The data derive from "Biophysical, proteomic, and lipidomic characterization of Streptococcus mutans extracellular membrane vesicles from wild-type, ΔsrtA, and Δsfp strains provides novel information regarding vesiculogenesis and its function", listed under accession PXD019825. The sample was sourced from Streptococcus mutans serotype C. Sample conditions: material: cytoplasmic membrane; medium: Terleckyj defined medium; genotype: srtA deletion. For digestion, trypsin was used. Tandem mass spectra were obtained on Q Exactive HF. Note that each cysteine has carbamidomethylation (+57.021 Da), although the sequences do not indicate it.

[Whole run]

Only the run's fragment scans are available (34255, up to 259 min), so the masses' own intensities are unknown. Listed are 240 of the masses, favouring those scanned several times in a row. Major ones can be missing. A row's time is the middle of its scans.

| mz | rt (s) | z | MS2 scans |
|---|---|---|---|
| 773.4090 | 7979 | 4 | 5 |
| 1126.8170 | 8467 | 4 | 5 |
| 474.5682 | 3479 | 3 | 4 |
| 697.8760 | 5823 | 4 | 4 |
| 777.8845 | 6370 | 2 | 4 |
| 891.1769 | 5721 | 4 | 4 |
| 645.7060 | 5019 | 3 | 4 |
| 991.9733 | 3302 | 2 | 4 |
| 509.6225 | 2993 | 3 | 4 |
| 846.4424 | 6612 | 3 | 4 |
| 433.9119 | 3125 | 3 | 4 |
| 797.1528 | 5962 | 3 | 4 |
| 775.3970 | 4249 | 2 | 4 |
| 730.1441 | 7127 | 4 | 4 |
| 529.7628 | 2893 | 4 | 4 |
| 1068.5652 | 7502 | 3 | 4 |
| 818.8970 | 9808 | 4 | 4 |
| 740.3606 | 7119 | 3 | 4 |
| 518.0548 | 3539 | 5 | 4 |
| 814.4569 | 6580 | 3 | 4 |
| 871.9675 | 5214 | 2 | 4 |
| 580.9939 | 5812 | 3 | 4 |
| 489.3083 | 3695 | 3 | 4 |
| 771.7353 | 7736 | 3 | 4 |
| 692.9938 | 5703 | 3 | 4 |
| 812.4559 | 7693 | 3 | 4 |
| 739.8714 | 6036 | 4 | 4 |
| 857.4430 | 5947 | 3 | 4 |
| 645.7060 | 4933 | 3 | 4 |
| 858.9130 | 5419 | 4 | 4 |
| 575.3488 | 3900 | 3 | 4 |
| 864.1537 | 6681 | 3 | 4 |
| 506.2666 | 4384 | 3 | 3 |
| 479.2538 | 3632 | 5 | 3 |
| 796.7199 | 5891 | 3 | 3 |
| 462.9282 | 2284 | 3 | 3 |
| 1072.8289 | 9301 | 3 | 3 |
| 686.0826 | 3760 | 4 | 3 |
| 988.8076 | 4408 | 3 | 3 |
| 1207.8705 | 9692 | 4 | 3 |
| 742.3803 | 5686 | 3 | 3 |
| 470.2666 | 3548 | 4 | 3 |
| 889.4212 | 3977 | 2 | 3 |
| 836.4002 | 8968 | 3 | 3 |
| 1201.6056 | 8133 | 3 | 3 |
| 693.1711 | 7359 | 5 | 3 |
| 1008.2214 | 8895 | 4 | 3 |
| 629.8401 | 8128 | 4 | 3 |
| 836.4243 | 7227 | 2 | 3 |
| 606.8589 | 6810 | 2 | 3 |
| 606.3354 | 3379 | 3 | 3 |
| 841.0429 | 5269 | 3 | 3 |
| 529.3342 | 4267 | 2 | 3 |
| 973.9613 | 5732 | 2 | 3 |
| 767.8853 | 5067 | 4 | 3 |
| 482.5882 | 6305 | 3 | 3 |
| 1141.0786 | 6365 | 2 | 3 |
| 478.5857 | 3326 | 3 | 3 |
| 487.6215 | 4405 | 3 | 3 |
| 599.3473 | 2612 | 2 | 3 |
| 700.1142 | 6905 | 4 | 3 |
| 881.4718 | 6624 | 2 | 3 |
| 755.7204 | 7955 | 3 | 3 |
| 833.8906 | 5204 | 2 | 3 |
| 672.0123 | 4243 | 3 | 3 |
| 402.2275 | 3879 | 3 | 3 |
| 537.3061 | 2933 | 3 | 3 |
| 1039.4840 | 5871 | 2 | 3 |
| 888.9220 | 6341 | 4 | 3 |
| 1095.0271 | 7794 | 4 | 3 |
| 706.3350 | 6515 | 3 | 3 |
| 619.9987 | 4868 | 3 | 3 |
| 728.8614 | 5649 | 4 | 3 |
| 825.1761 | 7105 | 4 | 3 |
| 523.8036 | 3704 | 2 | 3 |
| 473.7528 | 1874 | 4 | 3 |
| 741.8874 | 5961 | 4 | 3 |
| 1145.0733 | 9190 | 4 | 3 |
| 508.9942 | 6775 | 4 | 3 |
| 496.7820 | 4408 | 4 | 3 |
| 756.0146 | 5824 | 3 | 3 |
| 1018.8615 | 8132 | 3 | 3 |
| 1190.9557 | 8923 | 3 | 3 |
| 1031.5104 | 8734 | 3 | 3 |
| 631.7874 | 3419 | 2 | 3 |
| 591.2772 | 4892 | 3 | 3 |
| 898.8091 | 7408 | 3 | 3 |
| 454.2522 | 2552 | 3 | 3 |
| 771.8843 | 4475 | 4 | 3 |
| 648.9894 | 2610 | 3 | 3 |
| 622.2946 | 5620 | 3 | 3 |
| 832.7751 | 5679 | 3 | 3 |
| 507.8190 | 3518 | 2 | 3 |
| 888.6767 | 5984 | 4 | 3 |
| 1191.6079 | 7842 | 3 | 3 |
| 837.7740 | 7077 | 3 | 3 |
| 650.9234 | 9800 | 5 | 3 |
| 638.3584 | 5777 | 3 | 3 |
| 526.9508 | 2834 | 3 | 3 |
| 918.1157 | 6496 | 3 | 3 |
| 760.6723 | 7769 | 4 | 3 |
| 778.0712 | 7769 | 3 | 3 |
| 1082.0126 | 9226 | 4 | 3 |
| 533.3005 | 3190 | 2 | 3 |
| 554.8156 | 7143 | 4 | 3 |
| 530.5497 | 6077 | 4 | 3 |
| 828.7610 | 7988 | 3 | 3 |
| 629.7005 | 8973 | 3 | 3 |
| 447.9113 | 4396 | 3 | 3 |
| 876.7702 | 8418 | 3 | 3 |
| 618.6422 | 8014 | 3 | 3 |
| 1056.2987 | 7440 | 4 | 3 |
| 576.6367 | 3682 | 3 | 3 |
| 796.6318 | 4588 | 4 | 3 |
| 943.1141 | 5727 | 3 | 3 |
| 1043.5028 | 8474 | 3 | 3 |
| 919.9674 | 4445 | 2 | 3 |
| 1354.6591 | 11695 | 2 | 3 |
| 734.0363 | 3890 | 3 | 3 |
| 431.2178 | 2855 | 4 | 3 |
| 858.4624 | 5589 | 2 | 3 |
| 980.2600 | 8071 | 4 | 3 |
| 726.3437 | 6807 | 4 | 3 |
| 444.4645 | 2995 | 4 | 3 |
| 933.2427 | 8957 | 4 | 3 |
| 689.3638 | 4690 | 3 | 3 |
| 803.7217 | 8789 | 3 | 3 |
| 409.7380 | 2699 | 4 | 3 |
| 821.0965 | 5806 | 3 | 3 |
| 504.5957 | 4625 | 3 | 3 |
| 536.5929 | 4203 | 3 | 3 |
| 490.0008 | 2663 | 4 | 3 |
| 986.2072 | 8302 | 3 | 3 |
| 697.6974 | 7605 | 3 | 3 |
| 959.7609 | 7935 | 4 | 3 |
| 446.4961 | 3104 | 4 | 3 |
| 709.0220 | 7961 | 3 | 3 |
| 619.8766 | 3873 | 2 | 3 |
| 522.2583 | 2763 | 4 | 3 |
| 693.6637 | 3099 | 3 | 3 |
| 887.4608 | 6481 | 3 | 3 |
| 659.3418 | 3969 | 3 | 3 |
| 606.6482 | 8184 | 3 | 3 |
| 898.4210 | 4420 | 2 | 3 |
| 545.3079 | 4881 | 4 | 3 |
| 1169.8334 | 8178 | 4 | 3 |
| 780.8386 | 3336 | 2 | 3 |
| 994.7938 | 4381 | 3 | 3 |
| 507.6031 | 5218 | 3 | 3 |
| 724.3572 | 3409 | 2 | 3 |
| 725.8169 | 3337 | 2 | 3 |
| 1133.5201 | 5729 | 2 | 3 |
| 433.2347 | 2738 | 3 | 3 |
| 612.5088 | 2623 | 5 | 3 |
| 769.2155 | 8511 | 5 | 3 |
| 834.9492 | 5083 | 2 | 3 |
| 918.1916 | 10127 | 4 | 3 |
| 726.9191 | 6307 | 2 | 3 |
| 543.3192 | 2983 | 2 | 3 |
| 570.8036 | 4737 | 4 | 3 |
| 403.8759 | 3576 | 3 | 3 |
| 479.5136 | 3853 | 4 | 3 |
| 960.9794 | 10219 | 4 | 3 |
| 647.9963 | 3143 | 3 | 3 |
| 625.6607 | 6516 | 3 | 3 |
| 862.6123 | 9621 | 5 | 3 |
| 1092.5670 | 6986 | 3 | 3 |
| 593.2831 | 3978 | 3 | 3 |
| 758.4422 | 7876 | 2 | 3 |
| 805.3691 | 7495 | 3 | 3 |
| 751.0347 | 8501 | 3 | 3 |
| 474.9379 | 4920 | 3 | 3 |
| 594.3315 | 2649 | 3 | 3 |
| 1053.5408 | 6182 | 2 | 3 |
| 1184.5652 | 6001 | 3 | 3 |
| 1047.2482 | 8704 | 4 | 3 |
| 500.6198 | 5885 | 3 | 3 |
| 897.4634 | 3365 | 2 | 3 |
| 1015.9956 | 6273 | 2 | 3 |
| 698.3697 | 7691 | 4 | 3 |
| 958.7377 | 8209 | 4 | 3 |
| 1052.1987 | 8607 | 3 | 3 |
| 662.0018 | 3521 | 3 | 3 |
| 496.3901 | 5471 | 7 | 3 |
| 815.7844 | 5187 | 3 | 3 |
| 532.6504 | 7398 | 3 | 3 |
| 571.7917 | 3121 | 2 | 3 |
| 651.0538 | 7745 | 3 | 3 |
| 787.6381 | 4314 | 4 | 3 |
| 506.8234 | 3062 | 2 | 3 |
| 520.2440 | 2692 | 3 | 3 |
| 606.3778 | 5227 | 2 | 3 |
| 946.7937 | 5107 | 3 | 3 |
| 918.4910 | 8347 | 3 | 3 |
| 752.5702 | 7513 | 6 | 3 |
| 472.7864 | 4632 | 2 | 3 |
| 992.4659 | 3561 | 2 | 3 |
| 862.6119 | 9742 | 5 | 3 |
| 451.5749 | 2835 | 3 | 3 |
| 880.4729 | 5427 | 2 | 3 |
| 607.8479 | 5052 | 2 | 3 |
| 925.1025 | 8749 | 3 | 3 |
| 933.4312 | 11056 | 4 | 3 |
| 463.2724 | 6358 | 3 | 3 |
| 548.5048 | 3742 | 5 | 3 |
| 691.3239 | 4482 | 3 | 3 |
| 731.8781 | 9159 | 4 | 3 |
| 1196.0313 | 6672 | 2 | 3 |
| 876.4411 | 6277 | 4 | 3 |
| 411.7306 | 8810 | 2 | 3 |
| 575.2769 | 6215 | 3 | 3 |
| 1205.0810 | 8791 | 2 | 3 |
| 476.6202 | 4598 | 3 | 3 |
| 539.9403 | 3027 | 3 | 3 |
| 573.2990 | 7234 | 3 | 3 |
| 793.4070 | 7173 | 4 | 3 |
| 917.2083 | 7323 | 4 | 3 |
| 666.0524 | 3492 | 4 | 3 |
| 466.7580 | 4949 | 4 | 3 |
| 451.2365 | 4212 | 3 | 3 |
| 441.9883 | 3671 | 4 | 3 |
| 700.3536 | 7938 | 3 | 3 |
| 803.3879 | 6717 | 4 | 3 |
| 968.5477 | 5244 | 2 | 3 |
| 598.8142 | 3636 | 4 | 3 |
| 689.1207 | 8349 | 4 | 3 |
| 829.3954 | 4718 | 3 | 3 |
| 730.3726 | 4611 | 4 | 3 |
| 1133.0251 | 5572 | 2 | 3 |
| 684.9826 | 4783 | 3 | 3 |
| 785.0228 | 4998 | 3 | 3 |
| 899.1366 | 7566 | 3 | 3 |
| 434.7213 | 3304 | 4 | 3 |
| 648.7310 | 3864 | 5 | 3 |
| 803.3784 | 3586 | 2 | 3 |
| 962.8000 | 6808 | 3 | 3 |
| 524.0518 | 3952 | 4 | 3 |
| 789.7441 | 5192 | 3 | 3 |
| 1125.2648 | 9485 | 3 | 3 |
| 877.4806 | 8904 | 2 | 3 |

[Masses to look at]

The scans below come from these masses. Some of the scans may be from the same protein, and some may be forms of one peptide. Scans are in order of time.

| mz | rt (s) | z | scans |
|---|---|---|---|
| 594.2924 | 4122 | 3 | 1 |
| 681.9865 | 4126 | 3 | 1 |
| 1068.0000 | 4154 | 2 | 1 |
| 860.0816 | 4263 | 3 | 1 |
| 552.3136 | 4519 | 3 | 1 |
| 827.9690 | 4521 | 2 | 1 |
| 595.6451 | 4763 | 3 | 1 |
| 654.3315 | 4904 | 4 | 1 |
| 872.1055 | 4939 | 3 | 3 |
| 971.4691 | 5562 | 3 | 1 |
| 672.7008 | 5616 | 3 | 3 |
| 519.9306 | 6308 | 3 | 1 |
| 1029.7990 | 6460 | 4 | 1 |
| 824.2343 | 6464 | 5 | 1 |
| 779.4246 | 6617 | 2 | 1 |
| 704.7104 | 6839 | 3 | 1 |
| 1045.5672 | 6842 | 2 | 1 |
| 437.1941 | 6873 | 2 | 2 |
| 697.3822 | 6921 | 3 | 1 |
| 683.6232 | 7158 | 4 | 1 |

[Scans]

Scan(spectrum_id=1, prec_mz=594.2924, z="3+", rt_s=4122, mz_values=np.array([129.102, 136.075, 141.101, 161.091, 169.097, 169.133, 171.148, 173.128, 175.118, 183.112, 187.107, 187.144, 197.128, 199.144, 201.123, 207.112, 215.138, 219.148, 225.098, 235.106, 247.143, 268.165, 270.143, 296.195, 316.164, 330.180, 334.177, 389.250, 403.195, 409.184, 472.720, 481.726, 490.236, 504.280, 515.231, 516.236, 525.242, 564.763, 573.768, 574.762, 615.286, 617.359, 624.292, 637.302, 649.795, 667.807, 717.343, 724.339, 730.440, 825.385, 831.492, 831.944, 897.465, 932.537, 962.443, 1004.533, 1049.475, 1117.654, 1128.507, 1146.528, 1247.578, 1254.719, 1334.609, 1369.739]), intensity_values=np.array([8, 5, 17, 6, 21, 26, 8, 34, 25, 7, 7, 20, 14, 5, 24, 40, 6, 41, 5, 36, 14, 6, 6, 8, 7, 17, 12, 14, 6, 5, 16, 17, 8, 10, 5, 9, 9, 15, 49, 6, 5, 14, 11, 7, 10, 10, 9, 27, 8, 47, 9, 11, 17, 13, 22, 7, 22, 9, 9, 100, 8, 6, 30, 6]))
Best hit: ISFVSTPSHTSFWER (0.99)
Peak labels:
169.097: int. VS-18
173.128: a2
175.118: y1
183.112: b2-18
187.107: int. VS
201.123: b2
207.112: int. SF-28
219.148: int. FV-28
225.098: int. SH
235.106: int. SF
247.143: int. FV
316.164: int. SFV-18
330.180: b3-18
334.177: int. SFV
472.720: y7-18^2+
481.726: y7^2+
490.236: y3
516.236: y8-18^2+
525.242: y8^2+
564.763: y9-18^2+
573.768: y9^2+
615.286: y10-18^2+
624.292: y10^2+
637.302: y4
667.807: y11^2+
717.343: y12^2+
724.339: y5
825.385: y6
962.443: y7
1049.475: y8
1146.528: y9
1247.578: y10
1334.609: y11

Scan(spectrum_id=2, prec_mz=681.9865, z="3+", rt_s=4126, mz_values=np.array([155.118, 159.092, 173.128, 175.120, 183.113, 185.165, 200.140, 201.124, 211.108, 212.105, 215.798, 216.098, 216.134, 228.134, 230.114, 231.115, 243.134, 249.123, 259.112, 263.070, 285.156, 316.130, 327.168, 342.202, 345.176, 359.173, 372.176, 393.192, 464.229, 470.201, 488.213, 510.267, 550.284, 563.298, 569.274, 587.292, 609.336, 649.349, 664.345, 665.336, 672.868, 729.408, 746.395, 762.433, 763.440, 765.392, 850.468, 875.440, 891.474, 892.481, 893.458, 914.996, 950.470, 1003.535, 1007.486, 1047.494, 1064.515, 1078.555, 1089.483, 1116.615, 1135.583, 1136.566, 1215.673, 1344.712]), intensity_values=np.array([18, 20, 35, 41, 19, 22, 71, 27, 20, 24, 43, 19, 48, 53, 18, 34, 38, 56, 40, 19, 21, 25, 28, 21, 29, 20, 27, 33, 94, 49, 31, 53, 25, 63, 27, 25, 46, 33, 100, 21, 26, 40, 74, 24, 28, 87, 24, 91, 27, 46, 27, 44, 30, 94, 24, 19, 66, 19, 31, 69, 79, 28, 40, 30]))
Best hit: EFGATVIDM(+15.99)GGGQTTVASMR (0.99)
Peak labels:
175.120: y1
212.105: int. GAT-18
230.114: int. GAT
249.123: a2
316.130: b3-18
393.192: y3
464.229: y4
488.213: b5-18
563.298: y5
664.345: y6
765.392: y7
875.440: y8-18
893.458: y8
950.470: y9
1007.486: y10
1047.494: y11-17
1064.515: y11
Probable second peptide in the scan: NLGWEIVSTGGTK/2 at m/z 681.36, with b2 228.134, b3 285.156, y6 550.284, y7 649.349, y8 762.433, y9 891.474

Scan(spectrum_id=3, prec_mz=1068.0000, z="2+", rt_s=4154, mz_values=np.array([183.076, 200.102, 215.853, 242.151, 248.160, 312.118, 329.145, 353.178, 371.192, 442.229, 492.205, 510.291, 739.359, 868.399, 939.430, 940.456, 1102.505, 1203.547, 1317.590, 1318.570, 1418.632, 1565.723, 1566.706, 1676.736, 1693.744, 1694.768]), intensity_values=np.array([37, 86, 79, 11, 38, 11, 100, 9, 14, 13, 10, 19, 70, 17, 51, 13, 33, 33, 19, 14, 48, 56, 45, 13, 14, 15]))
Best hit: AQELQFTNTYAEGGDYVTK (0.99)
Peak labels:
183.076: b2-17
200.102: b2
242.151: int. LQ
248.160: y2
312.118: b3-17
329.145: b3
353.178: int. QEL-18
371.192: int. QEL
442.229: b4
510.291: y4
739.359: y7
868.399: y8
939.430: y9
1102.505: y10
1203.547: y11
1317.590: y12
1418.632: y13
1565.723: y14
1676.736: y15-17
1693.744: y15

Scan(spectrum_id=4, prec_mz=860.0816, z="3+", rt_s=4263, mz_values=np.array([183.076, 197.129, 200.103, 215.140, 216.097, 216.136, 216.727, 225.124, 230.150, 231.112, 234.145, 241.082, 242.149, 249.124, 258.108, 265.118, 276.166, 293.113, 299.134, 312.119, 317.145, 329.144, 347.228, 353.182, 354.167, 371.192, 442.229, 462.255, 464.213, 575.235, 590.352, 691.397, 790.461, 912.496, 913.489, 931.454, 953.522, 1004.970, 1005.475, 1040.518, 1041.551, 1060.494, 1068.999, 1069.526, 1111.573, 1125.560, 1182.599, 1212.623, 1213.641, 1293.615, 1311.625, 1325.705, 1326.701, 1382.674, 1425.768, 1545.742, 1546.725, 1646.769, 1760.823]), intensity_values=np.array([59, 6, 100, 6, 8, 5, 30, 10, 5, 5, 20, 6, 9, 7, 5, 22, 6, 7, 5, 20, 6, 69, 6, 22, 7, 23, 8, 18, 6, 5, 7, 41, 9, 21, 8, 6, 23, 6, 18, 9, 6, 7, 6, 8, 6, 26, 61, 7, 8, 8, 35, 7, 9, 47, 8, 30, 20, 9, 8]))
Relative to scan 3, the neutral mass is about 443.24 Da heavier. Shared peaks include that scan's b2, b3 and b4. Shifted by that mass: scan 3's y2 to 691.397 (y6 here), y4 to 953.522 (y8 here), y7 to 1182.599 (y11 here), y8 to 1311.625 (y12 here), y9 to 1382.674 (y13 here).
Best hit: AQELQFTNTYAEGGDYVTKDISK (0.99)
Peak labels:
183.076: b2-17
200.103: b2
216.097: int. TN
216.136: y2-18
230.150: int. TK
231.112: int. FT-18
234.145: y2
242.149: int. LQ
249.124: int. FT
258.108: int. QE
265.118: int. TY
299.134: int. TNT-18
312.119: b3-17
317.145: int. TNT
329.144: b3
347.228: y3
353.182: int. QEL-18
371.192: int. QEL
442.229: b4
462.255: y4
464.213: int. FTNT
590.352: y5
691.397: y6
790.461: y7
931.454: y17^2+
953.522: y8
1004.970: y18^2+
1060.494: y19-17^2+
1068.999: y19^2+
1125.560: y10
1182.599: y11
1293.615: y12-18
1311.625: y12
1382.674: y13
1545.742: y14
1646.769: y15
1760.823: y16

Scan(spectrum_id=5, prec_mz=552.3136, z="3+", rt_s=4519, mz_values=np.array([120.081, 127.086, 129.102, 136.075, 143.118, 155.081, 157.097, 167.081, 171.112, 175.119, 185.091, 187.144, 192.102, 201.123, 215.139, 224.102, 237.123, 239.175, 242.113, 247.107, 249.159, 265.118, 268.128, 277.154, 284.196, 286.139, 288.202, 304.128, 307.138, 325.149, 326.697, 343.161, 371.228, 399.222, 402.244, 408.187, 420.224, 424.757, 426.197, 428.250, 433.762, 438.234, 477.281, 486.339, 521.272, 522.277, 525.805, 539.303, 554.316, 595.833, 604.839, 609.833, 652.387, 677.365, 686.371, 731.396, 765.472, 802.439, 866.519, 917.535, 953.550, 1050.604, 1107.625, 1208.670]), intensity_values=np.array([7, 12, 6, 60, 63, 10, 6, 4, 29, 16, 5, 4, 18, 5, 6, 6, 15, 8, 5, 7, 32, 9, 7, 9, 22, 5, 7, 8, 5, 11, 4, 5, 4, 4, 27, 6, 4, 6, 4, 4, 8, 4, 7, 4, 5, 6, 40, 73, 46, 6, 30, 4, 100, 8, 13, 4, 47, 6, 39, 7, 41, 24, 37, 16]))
Best hit: GLIYTGPSTILHNLR (0.99)
Peak labels:
127.086: int. GP-28
136.075: immonium Y
143.118: a2
155.081: int. GP
157.097: int. PS-28
167.081: int. PS-18
171.112: b2
175.119: y1
185.091: int. PS
187.144: int. TI-28
215.139: int. TI
224.102: int. GPS-18
237.123: int. YT-28
242.113: int. GPS
247.107: int. YT-18
249.159: int. IY-28
265.118: int. YT
268.128: int. PST-18
277.154: int. IY
284.196: b3
286.139: int. PST
288.202: y2
326.697: y5^2+
343.161: int. TGPS
399.222: int. PSTI
402.244: y3
424.757: y7-18^2+
433.762: y7^2+
477.281: y8^2+
522.277: y4-17
525.805: y9^2+
539.303: y4
554.316: y10^2+
595.833: y11-18^2+
604.839: y11^2+
652.387: y5
677.365: y12-18^2+
686.371: y12^2+
765.472: y6
866.519: y7
953.550: y8
1050.604: y9
1107.625: y10
1208.670: y11

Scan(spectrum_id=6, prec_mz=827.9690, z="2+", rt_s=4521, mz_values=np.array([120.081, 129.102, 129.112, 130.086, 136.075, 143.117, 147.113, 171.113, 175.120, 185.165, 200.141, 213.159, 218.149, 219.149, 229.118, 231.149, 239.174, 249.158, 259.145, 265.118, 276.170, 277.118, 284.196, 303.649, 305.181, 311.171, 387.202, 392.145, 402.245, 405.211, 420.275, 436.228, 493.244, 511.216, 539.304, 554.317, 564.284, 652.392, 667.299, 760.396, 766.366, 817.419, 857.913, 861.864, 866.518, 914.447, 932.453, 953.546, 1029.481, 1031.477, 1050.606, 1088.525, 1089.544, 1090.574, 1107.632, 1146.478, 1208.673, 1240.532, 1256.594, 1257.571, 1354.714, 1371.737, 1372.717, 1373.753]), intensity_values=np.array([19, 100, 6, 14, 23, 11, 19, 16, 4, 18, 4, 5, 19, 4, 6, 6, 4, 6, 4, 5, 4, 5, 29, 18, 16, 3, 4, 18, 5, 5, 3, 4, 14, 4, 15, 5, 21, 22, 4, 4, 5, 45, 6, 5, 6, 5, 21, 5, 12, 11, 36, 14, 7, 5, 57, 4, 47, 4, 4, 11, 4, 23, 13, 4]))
The same neutral mass as scan 5, in a different charge state and at about the same time. Recurring here: that scan's y4, y5, y7, y8, y9, y10, y10^2+ and y11.
Best hit: GLIYTGPSTILHNLR (0.99)
Peak labels:
129.112: immonium R
136.075: immonium Y
143.117: a2
171.113: b2
175.120: y1
284.196: b3
402.245: y3
539.304: y4
554.317: y10^2+
652.392: y5
866.518: y7
953.546: y8
1050.606: y9
1107.632: y10
1208.673: y11
1354.714: y12-17
1371.737: y12

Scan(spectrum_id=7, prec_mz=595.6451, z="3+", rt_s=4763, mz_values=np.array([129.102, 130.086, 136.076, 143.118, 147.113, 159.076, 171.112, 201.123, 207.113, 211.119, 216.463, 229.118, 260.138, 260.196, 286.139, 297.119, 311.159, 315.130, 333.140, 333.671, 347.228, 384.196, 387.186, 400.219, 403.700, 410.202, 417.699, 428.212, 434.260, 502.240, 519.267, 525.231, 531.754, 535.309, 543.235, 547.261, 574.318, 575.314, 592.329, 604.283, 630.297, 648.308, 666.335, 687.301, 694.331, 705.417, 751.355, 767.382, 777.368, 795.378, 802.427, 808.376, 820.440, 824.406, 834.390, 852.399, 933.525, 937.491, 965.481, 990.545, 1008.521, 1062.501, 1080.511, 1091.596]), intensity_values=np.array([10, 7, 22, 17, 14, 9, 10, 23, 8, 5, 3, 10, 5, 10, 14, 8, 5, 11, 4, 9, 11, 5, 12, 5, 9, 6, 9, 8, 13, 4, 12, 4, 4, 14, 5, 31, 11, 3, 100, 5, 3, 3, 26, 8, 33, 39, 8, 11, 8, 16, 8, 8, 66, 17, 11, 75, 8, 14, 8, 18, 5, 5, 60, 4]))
Best hit: ARDGFFTGLDIGTSSIK (0.99)
Peak labels:
129.102: y1-18
130.086: y1-17
143.118: int. GL-28
147.113: y1
159.076: int. TG
171.112: int. GL
201.123: int. SI
211.119: b2-17
229.118: int. LD
260.196: y2
286.139: int. GLD
333.140: int. GTSS
347.228: y3
387.186: int. TGLD
417.699: b8-18^2+
434.260: y4
519.267: a5
531.754: b10-18^2+
535.309: y5
547.261: b5
574.318: y6-18
592.329: y6
666.335: a6
694.331: b6
705.417: y7
767.382: a7
777.368: b7-18
795.378: b7
802.427: y8-18
820.440: y8
824.406: a8
834.390: b8-18
852.399: b8
933.525: y9
937.491: a9
965.481: b9
990.545: y10
1062.501: b10-18
1080.511: b10
1091.596: y11

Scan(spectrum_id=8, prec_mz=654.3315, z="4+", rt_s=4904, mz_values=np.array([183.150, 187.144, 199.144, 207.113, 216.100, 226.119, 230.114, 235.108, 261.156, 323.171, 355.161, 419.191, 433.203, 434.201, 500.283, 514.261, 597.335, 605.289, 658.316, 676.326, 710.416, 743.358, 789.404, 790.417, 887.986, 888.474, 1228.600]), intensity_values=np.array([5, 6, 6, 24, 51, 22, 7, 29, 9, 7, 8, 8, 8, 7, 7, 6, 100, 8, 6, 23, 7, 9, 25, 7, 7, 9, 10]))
Best hit: SFAQPQESTTLESQLEQLPPQQK (0.60)
Peak labels:
207.113: a2
216.100: int. SQ
226.119: int. QP
235.108: b2
323.171: int. PPQ
355.161: int. PQE
434.201: b4
500.283: y4
597.335: y5
710.416: y6

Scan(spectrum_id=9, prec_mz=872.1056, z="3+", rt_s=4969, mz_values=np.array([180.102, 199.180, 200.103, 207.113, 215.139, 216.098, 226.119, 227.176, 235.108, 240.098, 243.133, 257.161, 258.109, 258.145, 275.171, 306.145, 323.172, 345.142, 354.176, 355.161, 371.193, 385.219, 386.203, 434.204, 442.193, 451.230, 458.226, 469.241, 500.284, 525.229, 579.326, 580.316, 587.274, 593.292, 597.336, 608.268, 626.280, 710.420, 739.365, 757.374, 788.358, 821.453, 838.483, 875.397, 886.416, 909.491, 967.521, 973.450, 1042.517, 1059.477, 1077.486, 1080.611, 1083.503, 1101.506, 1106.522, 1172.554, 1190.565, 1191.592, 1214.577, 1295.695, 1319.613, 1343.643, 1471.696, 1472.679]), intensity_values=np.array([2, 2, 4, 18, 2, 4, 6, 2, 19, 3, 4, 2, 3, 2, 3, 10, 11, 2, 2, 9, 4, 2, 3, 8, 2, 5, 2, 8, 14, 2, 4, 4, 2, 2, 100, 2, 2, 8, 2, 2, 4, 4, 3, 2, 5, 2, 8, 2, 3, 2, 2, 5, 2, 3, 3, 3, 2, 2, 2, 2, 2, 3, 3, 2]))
Best hit: SFAQPQESTTLESQLEQLPPQQK (0.99)
Peak labels:
200.103: int. AQ
207.113: a2
215.139: int. TL
216.098: int. SQ
226.119: int. QP
235.108: b2
240.098: int. QE-18
243.133: int. LE
257.161: y2-18
258.109: int. QE
258.145: y2-17
275.171: y2
306.145: b3
323.172: int. PPQ
345.142: int. QES
354.176: int. QPQ
355.161: int. PQE
371.193: int. QLE
385.219: y3-18
386.203: y3-17
434.204: b4
442.193: int. PQES
451.230: int. PPQQ
458.226: int. LESQ
500.284: y4
597.336: y5
710.420: y6
788.358: b7
821.453: y7-17
838.483: y7
875.397: b8
967.521: y8
1059.477: b10-18
1077.486: b10
1080.611: y9
1172.554: b11-18
1190.565: b11
1295.695: y11
1319.613: b12

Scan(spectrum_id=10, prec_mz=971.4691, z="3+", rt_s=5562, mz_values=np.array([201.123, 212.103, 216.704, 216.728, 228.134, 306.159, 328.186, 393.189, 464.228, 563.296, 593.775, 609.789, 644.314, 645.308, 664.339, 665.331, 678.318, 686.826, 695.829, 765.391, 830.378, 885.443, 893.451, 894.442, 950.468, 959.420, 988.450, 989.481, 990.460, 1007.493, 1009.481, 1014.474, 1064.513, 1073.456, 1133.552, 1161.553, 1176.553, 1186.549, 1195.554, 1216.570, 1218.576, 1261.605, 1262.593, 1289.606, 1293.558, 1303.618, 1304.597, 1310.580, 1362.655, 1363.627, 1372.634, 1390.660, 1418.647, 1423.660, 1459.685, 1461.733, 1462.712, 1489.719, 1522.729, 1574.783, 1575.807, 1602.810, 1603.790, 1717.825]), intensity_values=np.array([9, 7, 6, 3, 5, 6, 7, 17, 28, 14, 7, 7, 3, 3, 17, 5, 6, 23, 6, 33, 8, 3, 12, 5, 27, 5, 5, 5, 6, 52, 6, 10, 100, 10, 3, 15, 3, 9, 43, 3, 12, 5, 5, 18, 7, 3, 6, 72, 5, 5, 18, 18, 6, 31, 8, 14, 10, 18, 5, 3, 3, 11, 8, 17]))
Relative to scan 2, the neutral mass is about 868.45 Da heavier. The peaks in common include scan 2's y4, y5, y6, y7, y8, y9, y10 and y11.
Best hit: SVLNEGEREFGATVIDMGGGQTTVASMR (0.99)
Peak labels:
201.123: int. TV
228.134: int. LN
306.159: y2
328.186: int. VID
393.189: y3
464.228: y4
563.296: y5
609.789: b11^2+
645.308: b12^2+
664.339: y6
686.826: b13-18^2+
695.829: b13^2+
765.391: y7
885.443: b8
893.451: y8
950.468: y9
989.481: y10-18
990.460: y10-17
1007.493: y10
1014.474: b9
1064.513: y11
1133.552: a10
1161.553: b10
1176.553: y23-18^2+
1195.554: y12
1216.570: b24-17^2+
1218.576: b11
1289.606: b12
1293.558: y13-17
1310.580: y13
1362.655: a13
1363.627: y26^2+
1372.634: b13-18
1390.660: b13
1423.660: y14
1461.733: a14
1489.719: b14
1522.729: y15
1602.810: b15
1717.825: b16

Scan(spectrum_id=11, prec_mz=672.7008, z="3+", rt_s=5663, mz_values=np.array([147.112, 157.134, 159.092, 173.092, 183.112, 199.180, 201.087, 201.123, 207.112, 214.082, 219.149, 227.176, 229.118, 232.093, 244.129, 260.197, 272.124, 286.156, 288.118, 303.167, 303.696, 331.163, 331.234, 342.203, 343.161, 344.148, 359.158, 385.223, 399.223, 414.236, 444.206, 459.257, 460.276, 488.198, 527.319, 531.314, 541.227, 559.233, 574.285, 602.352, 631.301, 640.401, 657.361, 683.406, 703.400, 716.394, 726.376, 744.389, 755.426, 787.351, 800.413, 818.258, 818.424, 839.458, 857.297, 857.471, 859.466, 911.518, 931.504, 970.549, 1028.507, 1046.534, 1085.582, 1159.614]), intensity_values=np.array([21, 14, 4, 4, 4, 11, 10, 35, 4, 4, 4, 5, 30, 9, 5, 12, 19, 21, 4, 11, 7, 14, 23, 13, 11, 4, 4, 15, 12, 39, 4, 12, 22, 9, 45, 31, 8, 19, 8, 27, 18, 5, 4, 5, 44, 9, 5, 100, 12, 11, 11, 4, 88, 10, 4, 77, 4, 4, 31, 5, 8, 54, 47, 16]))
Best hit: SSGVKDGIIIDIDTAAEAIK (0.99)
Peak labels:
147.112: y1
173.092: int. TA
199.180: int. II-28
201.087: int. AE
201.123: int. ID-28
214.082: b3-18
227.176: int. II
229.118: int. ID
232.093: b3
244.129: int. KD
260.197: y2
272.124: int. AAE
288.118: int. DTA
303.167: a4
331.163: b4
331.234: y3
342.203: int. IID
343.161: int. AAEA
359.158: int. DTAA
399.223: int. DGII
414.236: int. KDGI
459.257: b5
460.276: y4
531.314: y5
574.285: b6
602.352: y6
631.301: b7
703.400: y7
716.394: a8
726.376: b8-18
744.389: b8
800.413: y8-18
818.424: y8
839.458: b9-18
857.471: b9
931.504: y9
970.549: b10
1046.534: y10
1085.582: b11
1159.614: y11

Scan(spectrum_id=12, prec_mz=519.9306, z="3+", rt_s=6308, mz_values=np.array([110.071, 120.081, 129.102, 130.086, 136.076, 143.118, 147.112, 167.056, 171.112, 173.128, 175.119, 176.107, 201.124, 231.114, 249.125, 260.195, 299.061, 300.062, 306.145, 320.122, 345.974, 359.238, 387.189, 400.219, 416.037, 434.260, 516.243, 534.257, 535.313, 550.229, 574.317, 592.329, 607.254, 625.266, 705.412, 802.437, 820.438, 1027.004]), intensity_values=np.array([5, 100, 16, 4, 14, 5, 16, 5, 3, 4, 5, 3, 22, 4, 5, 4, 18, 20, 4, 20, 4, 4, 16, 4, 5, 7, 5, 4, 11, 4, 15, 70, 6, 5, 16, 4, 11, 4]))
Compared with scan 7, this peptide measures about 227.14 Da lighter. The peaks in common include scan 7's y1, y2, y4, y5, y6, y7 and y8. Shifted by that mass: that scan's b5 to 320.122 (b3 here), b8 to 625.266 (b6 here).
Best hit: DGFFTGLDIGTSSIK (0.99)
Peak labels:
120.081: immonium F
129.102: y1-18
130.086: y1-17
143.118: int. GL-28
147.112: y1
171.112: int. GL
173.128: int. SI-28
201.124: int. SI
260.195: y2
306.145: int. FTG
320.122: b3
387.189: int. TGLD
434.260: y4
535.313: y5
550.229: b5-18
574.317: y6-18
592.329: y6
607.254: b6-18
625.266: b6
705.412: y7
802.437: y8-18
820.438: y8

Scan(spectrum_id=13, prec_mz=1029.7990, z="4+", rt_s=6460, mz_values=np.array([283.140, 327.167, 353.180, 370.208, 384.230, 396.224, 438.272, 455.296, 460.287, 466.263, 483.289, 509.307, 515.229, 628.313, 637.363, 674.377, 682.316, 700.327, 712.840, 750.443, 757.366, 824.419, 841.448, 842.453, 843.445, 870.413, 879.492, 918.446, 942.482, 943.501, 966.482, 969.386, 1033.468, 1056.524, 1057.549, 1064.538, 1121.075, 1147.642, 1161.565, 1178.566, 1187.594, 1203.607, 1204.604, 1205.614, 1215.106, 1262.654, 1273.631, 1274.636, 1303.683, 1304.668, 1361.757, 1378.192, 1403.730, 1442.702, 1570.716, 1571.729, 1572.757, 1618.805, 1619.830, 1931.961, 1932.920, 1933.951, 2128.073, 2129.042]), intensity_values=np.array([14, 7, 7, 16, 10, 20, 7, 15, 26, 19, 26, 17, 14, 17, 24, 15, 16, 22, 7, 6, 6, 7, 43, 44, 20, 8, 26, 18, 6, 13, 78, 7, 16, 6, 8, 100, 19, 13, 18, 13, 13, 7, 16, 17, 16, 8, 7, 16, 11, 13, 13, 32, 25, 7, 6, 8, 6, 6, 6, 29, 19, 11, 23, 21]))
Best hit: VNVGLPANLLQIEPTQGMIPVPSESKEIKDEDVDSVVR (0.90)
Peak labels:
283.140: int. PAN
353.180: b4-17
370.208: b4
396.224: int. LPAN
455.296: a5
460.287: y4
466.263: b5-17
483.289: b5
509.307: int. PANLL
637.363: int. PANLLQ
674.377: y6
918.446: y8
966.482: y17^2+
1033.468: y9
1064.538: y19^2+
1121.075: y20^2+
1161.565: y10
1215.106: y22^2+
1274.636: y11
1361.757: b13
1378.192: y25^2+
1442.702: y26^2+
1618.805: y14
1619.830: y29^2+
1931.961: y17
2128.073: y19

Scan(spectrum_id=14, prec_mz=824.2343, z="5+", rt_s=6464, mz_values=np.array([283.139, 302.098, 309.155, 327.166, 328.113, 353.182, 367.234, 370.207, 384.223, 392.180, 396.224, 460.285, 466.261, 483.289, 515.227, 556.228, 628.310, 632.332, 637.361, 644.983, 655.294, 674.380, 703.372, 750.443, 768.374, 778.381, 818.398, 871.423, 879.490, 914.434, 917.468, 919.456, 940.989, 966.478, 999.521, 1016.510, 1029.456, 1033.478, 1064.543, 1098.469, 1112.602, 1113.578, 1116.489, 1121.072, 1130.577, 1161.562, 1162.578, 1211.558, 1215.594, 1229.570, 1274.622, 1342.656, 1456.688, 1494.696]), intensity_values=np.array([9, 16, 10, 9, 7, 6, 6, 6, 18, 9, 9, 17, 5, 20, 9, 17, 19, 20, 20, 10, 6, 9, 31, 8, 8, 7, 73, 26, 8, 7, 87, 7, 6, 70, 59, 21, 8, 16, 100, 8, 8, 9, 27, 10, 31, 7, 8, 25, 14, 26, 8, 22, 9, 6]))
Compared with scan 13, the neutral mass is about 0.97 Da heavier. Shared peaks include scan 13's b5, y4, y6, y9, y10, y17^2+, y19^2+ and y20^2+.
Best hit: VNVGLPAN(+0.98)LLQIEPTQGMIPVPSESKEIKDEDVDSVVR (0.75); else VNVGLPANLLQIEPTQGMIPVPSESKEIKDEDVDSVVR selected as M+1 (0.10)
The 1 Da shift has two readings: isotope or deamidation.
Peak labels under the best match:
309.155: int. PTQ-18
327.166: int. PTQ
353.182: b4-17
367.234: int. VGLP
370.207: b4
384.223: int. NVGL
460.285: y4
466.261: b5-17
483.289: b5
515.227: int. PTQGM
628.310: int. PTQGMI
674.380: y6
879.490: b9
966.478: y17^2+
1033.478: y9
1064.543: y19^2+
1121.072: y20^2+
1161.562: y10

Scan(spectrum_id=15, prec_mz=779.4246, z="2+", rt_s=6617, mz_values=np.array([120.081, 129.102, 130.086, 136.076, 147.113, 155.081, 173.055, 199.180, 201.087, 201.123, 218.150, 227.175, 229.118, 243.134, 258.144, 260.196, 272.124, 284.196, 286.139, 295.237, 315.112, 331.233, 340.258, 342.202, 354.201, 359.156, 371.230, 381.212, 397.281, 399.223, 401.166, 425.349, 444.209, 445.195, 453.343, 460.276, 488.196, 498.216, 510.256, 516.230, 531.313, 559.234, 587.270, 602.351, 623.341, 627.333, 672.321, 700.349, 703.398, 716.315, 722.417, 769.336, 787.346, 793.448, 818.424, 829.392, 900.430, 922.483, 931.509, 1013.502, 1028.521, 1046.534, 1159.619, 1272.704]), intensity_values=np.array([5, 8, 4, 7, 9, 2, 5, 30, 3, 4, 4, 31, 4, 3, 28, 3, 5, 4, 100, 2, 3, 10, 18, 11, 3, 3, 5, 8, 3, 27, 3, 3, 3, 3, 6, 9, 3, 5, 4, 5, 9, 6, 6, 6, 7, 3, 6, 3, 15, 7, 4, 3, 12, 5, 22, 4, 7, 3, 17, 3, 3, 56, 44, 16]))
Against scan 11, this peptide measures about 458.25 Da lighter. Recurring here: scan 11's y4, y5, y6, y7, y8, y9, y10 and y11. Shifted by that mass: that scan's b7 to 173.055 (b2 here), b8 to 286.139 (b3 here), b9 to 399.223 (b4 here), b11 to 627.333 (b6 here).
Best hit: DGIIIDIDTAAEAIK (0.99)
Peak labels:
129.102: y1-18
130.086: y1-17
147.113: y1
173.055: b2
201.087: int. AE
201.123: int. ID-28
229.118: int. ID
258.144: a3
260.196: y2
272.124: int. AAE
284.196: int. GII
286.139: b3
331.233: y3
342.202: int. IID
359.156: int. DTAA
371.230: a4
381.212: b4-18
397.281: int. GIII
399.223: b4
445.195: int. DIDT
460.276: y4
531.313: y5
602.351: y6
627.333: b6
703.398: y7
818.424: y8
931.509: y9
1028.521: y10-18
1046.534: y10
1159.619: y11
1272.704: y12
Probable second peptide in the scan: LLLIIGPCSSDNEEAVLEYAK/3 at m/z 778.74, with y2 218.150, b2 227.175, b3 340.258, b4 453.343, y4 510.256, y5 623.341, y7 793.448, y8 922.483

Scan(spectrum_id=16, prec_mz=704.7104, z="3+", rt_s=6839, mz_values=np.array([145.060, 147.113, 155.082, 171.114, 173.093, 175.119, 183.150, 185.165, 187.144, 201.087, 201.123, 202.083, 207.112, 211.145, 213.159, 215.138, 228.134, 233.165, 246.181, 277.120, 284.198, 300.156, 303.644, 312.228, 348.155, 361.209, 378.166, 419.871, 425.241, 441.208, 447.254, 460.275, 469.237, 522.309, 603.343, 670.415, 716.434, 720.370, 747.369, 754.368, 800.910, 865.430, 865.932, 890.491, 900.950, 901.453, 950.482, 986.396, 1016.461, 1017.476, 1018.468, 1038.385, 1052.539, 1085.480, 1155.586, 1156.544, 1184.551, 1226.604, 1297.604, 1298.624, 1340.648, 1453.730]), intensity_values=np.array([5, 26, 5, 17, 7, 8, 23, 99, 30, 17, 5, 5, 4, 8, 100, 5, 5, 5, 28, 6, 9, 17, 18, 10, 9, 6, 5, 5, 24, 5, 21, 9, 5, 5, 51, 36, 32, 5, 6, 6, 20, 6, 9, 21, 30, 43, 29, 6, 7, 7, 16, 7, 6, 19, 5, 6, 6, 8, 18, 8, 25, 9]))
Best hit: unassigned

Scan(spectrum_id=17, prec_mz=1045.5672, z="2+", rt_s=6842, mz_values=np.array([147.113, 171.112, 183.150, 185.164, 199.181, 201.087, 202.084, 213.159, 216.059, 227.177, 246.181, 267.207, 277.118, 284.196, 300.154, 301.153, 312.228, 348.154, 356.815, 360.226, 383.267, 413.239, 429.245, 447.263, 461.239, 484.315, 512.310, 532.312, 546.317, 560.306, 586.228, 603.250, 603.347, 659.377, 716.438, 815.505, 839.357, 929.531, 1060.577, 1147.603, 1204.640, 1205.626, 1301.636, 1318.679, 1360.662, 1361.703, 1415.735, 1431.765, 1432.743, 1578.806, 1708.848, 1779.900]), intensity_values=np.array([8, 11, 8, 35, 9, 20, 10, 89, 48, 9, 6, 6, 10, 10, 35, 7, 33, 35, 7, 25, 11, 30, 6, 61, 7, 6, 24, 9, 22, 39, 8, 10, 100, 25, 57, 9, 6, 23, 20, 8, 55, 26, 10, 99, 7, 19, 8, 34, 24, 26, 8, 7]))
Best hit: VLVAEFINGSMNVIGVSNVK (0.99)
Peak labels:
147.113: y1
171.112: int. VA
185.164: a2
201.087: int. AE
202.084: int. SN
213.159: b2
246.181: y2
277.118: int. EF
284.196: int. LVA
300.154: int. VAE
301.153: int. VSN
312.228: b3
348.154: int. AEF
360.226: y3
383.267: b4
413.239: int. LVAE
429.245: y4-18
447.263: y4
461.239: int. AEFI
484.315: a5
512.310: b5
546.317: y5
603.347: y6
659.377: b6
716.438: y7
815.505: y8
929.531: y9
1060.577: y10
1147.603: y11
1204.640: y12
1301.636: y13-17
1318.679: y13
1431.765: y14
1578.806: y15

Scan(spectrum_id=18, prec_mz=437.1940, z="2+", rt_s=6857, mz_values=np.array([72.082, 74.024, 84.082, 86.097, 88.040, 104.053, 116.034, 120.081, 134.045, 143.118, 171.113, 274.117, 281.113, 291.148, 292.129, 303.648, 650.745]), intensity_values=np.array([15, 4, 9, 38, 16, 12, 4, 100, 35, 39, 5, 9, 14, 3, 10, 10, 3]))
Best hit: GIFGSMFD (0.90)
Peak labels:
86.097: immonium L/I
88.040: immonium D
104.053: immonium M
116.034: y1-18
120.081: immonium F
134.045: y1
143.118: a2
171.113: b2
274.117: int. FGS-18
281.113: y2
292.129: int. FGS

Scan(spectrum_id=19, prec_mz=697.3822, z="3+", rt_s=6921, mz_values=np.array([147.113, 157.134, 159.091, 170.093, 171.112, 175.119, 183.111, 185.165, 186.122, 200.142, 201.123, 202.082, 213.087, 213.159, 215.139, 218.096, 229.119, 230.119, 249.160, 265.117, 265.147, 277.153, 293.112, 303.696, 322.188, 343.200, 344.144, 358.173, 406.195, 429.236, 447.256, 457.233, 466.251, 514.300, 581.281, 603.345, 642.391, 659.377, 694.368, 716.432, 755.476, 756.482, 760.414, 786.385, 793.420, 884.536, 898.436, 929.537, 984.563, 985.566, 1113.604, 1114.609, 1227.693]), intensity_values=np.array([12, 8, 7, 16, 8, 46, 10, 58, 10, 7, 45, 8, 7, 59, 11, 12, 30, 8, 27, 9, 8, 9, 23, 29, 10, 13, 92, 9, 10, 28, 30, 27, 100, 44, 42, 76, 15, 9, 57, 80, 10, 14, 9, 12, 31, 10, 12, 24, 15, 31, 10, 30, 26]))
Same neutral mass as scan 17, at another charge. Recurring here: that scan's b2, b6, y1, y4, y6, y7 and y9.
Best hit: VLVAEFINGSMNVIGVSNVK (0.90)
Peak labels:
147.113: y1
185.165: a2
213.159: b2
343.200: y3-17
358.173: int. GVSN
447.256: y4
603.345: y6
659.377: b6
716.432: y7
929.537: y9

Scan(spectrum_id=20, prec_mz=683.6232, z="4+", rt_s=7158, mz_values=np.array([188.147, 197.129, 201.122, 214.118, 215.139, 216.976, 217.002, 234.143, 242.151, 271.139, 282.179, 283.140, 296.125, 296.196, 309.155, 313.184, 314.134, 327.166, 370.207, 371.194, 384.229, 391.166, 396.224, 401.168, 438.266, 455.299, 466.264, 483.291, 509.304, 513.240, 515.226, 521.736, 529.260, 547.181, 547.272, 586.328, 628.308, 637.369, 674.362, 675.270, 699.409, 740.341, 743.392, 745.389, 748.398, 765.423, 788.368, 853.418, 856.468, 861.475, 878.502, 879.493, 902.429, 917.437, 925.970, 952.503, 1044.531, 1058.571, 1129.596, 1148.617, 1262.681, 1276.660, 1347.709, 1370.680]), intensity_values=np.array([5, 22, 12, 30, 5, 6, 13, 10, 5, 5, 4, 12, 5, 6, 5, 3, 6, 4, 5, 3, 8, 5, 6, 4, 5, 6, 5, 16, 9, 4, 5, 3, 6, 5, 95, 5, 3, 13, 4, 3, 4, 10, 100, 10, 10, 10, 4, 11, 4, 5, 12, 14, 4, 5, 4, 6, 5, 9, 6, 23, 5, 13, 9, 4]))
Best hit: VNVGLPANLLQIEPTQGMIPVPSESK (0.90)
Peak labels:
197.129: int. PV
214.118: b2
234.143: y2
242.151: int. LQ
271.139: int. NVG
282.179: int. LPA
283.140: int. PAN
296.125: int. PSE-18
309.155: int. PTQ-18
313.184: b3
314.134: int. PSE
327.166: int. PTQ
370.207: b4
396.224: int. LPAN
401.168: int. PSES
455.299: a5
466.264: b5-17
483.291: b5
509.304: int. PANLL
515.226: int. PTQGM
529.260: y5-18
547.272: y5
628.308: y12-18^2+
743.392: y7
748.398: b8-17
765.423: b8
856.468: y8
861.475: b9-17
878.502: b9
1044.531: y10
1370.680: y13

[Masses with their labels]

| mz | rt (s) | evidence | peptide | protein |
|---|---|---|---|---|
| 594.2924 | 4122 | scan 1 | ISFVSTPSHTSFWER | nadK |
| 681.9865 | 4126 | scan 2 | EFGATVIDM(+15.99)GGGQTTVASMR | ftsA |
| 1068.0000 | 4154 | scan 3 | AQELQFTNTYAEGGDYVTK | ftsA |
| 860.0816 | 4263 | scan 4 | AQELQFTNTYAEGGDYVTKDISK | ftsA |
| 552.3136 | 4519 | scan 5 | GLIYTGPSTILHNLR | ftsA |
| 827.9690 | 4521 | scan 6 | GLIYTGPSTILHNLR | ftsA |
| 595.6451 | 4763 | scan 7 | ARDGFFTGLDIGTSSIK | ftsA |
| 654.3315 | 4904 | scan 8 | SFAQPQESTTLESQLEQLPPQQK (uncertain) | ftsA, if the peptide is right |
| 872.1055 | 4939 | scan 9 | SFAQPQESTTLESQLEQLPPQQK | ftsA |
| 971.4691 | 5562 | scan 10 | SVLNEGEREFGATVIDMGGGQTTVASMR | ftsA |
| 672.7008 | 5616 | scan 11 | SSGVKDGIIIDIDTAAEAIK | ftsA |
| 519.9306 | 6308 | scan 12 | DGFFTGLDIGTSSIK | ftsA |
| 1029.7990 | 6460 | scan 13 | VNVGLPANLLQIEPTQGMIPVPSESKEIKDEDVDSVVR | ftsA |
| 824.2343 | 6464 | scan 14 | VNVGLPAN(+0.98)LLQIEPTQGMIPVPSESKEIKDEDVDSVVR (uncertain) | ftsA |
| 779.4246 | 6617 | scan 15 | DGIIIDIDTAAEAIK | ftsA |
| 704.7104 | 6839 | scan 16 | no label | - |
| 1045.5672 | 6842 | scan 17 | VLVAEFINGSMNVIGVSNVK | ftsA |
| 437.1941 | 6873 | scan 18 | GIFGSMFD | ftsA |
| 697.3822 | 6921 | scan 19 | VLVAEFINGSMNVIGVSNVK | ftsA |
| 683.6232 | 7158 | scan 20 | VNVGLPANLLQIEPTQGMIPVPSESK | ftsA |

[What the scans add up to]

- Scans 2, 3, 4, 5, 6, 7, 9, 10, 11, 12, 13, 14, 15, 17, 18, 19 and 20: 14 peptides of Cell division protein FtsA (ftsA, A0AAX1JZP4). These scans cover residues 2-58, 75-112, 156-170, 193-243, 409-431 and 446-453 of its 453 residues. Scan 8 may belong here too.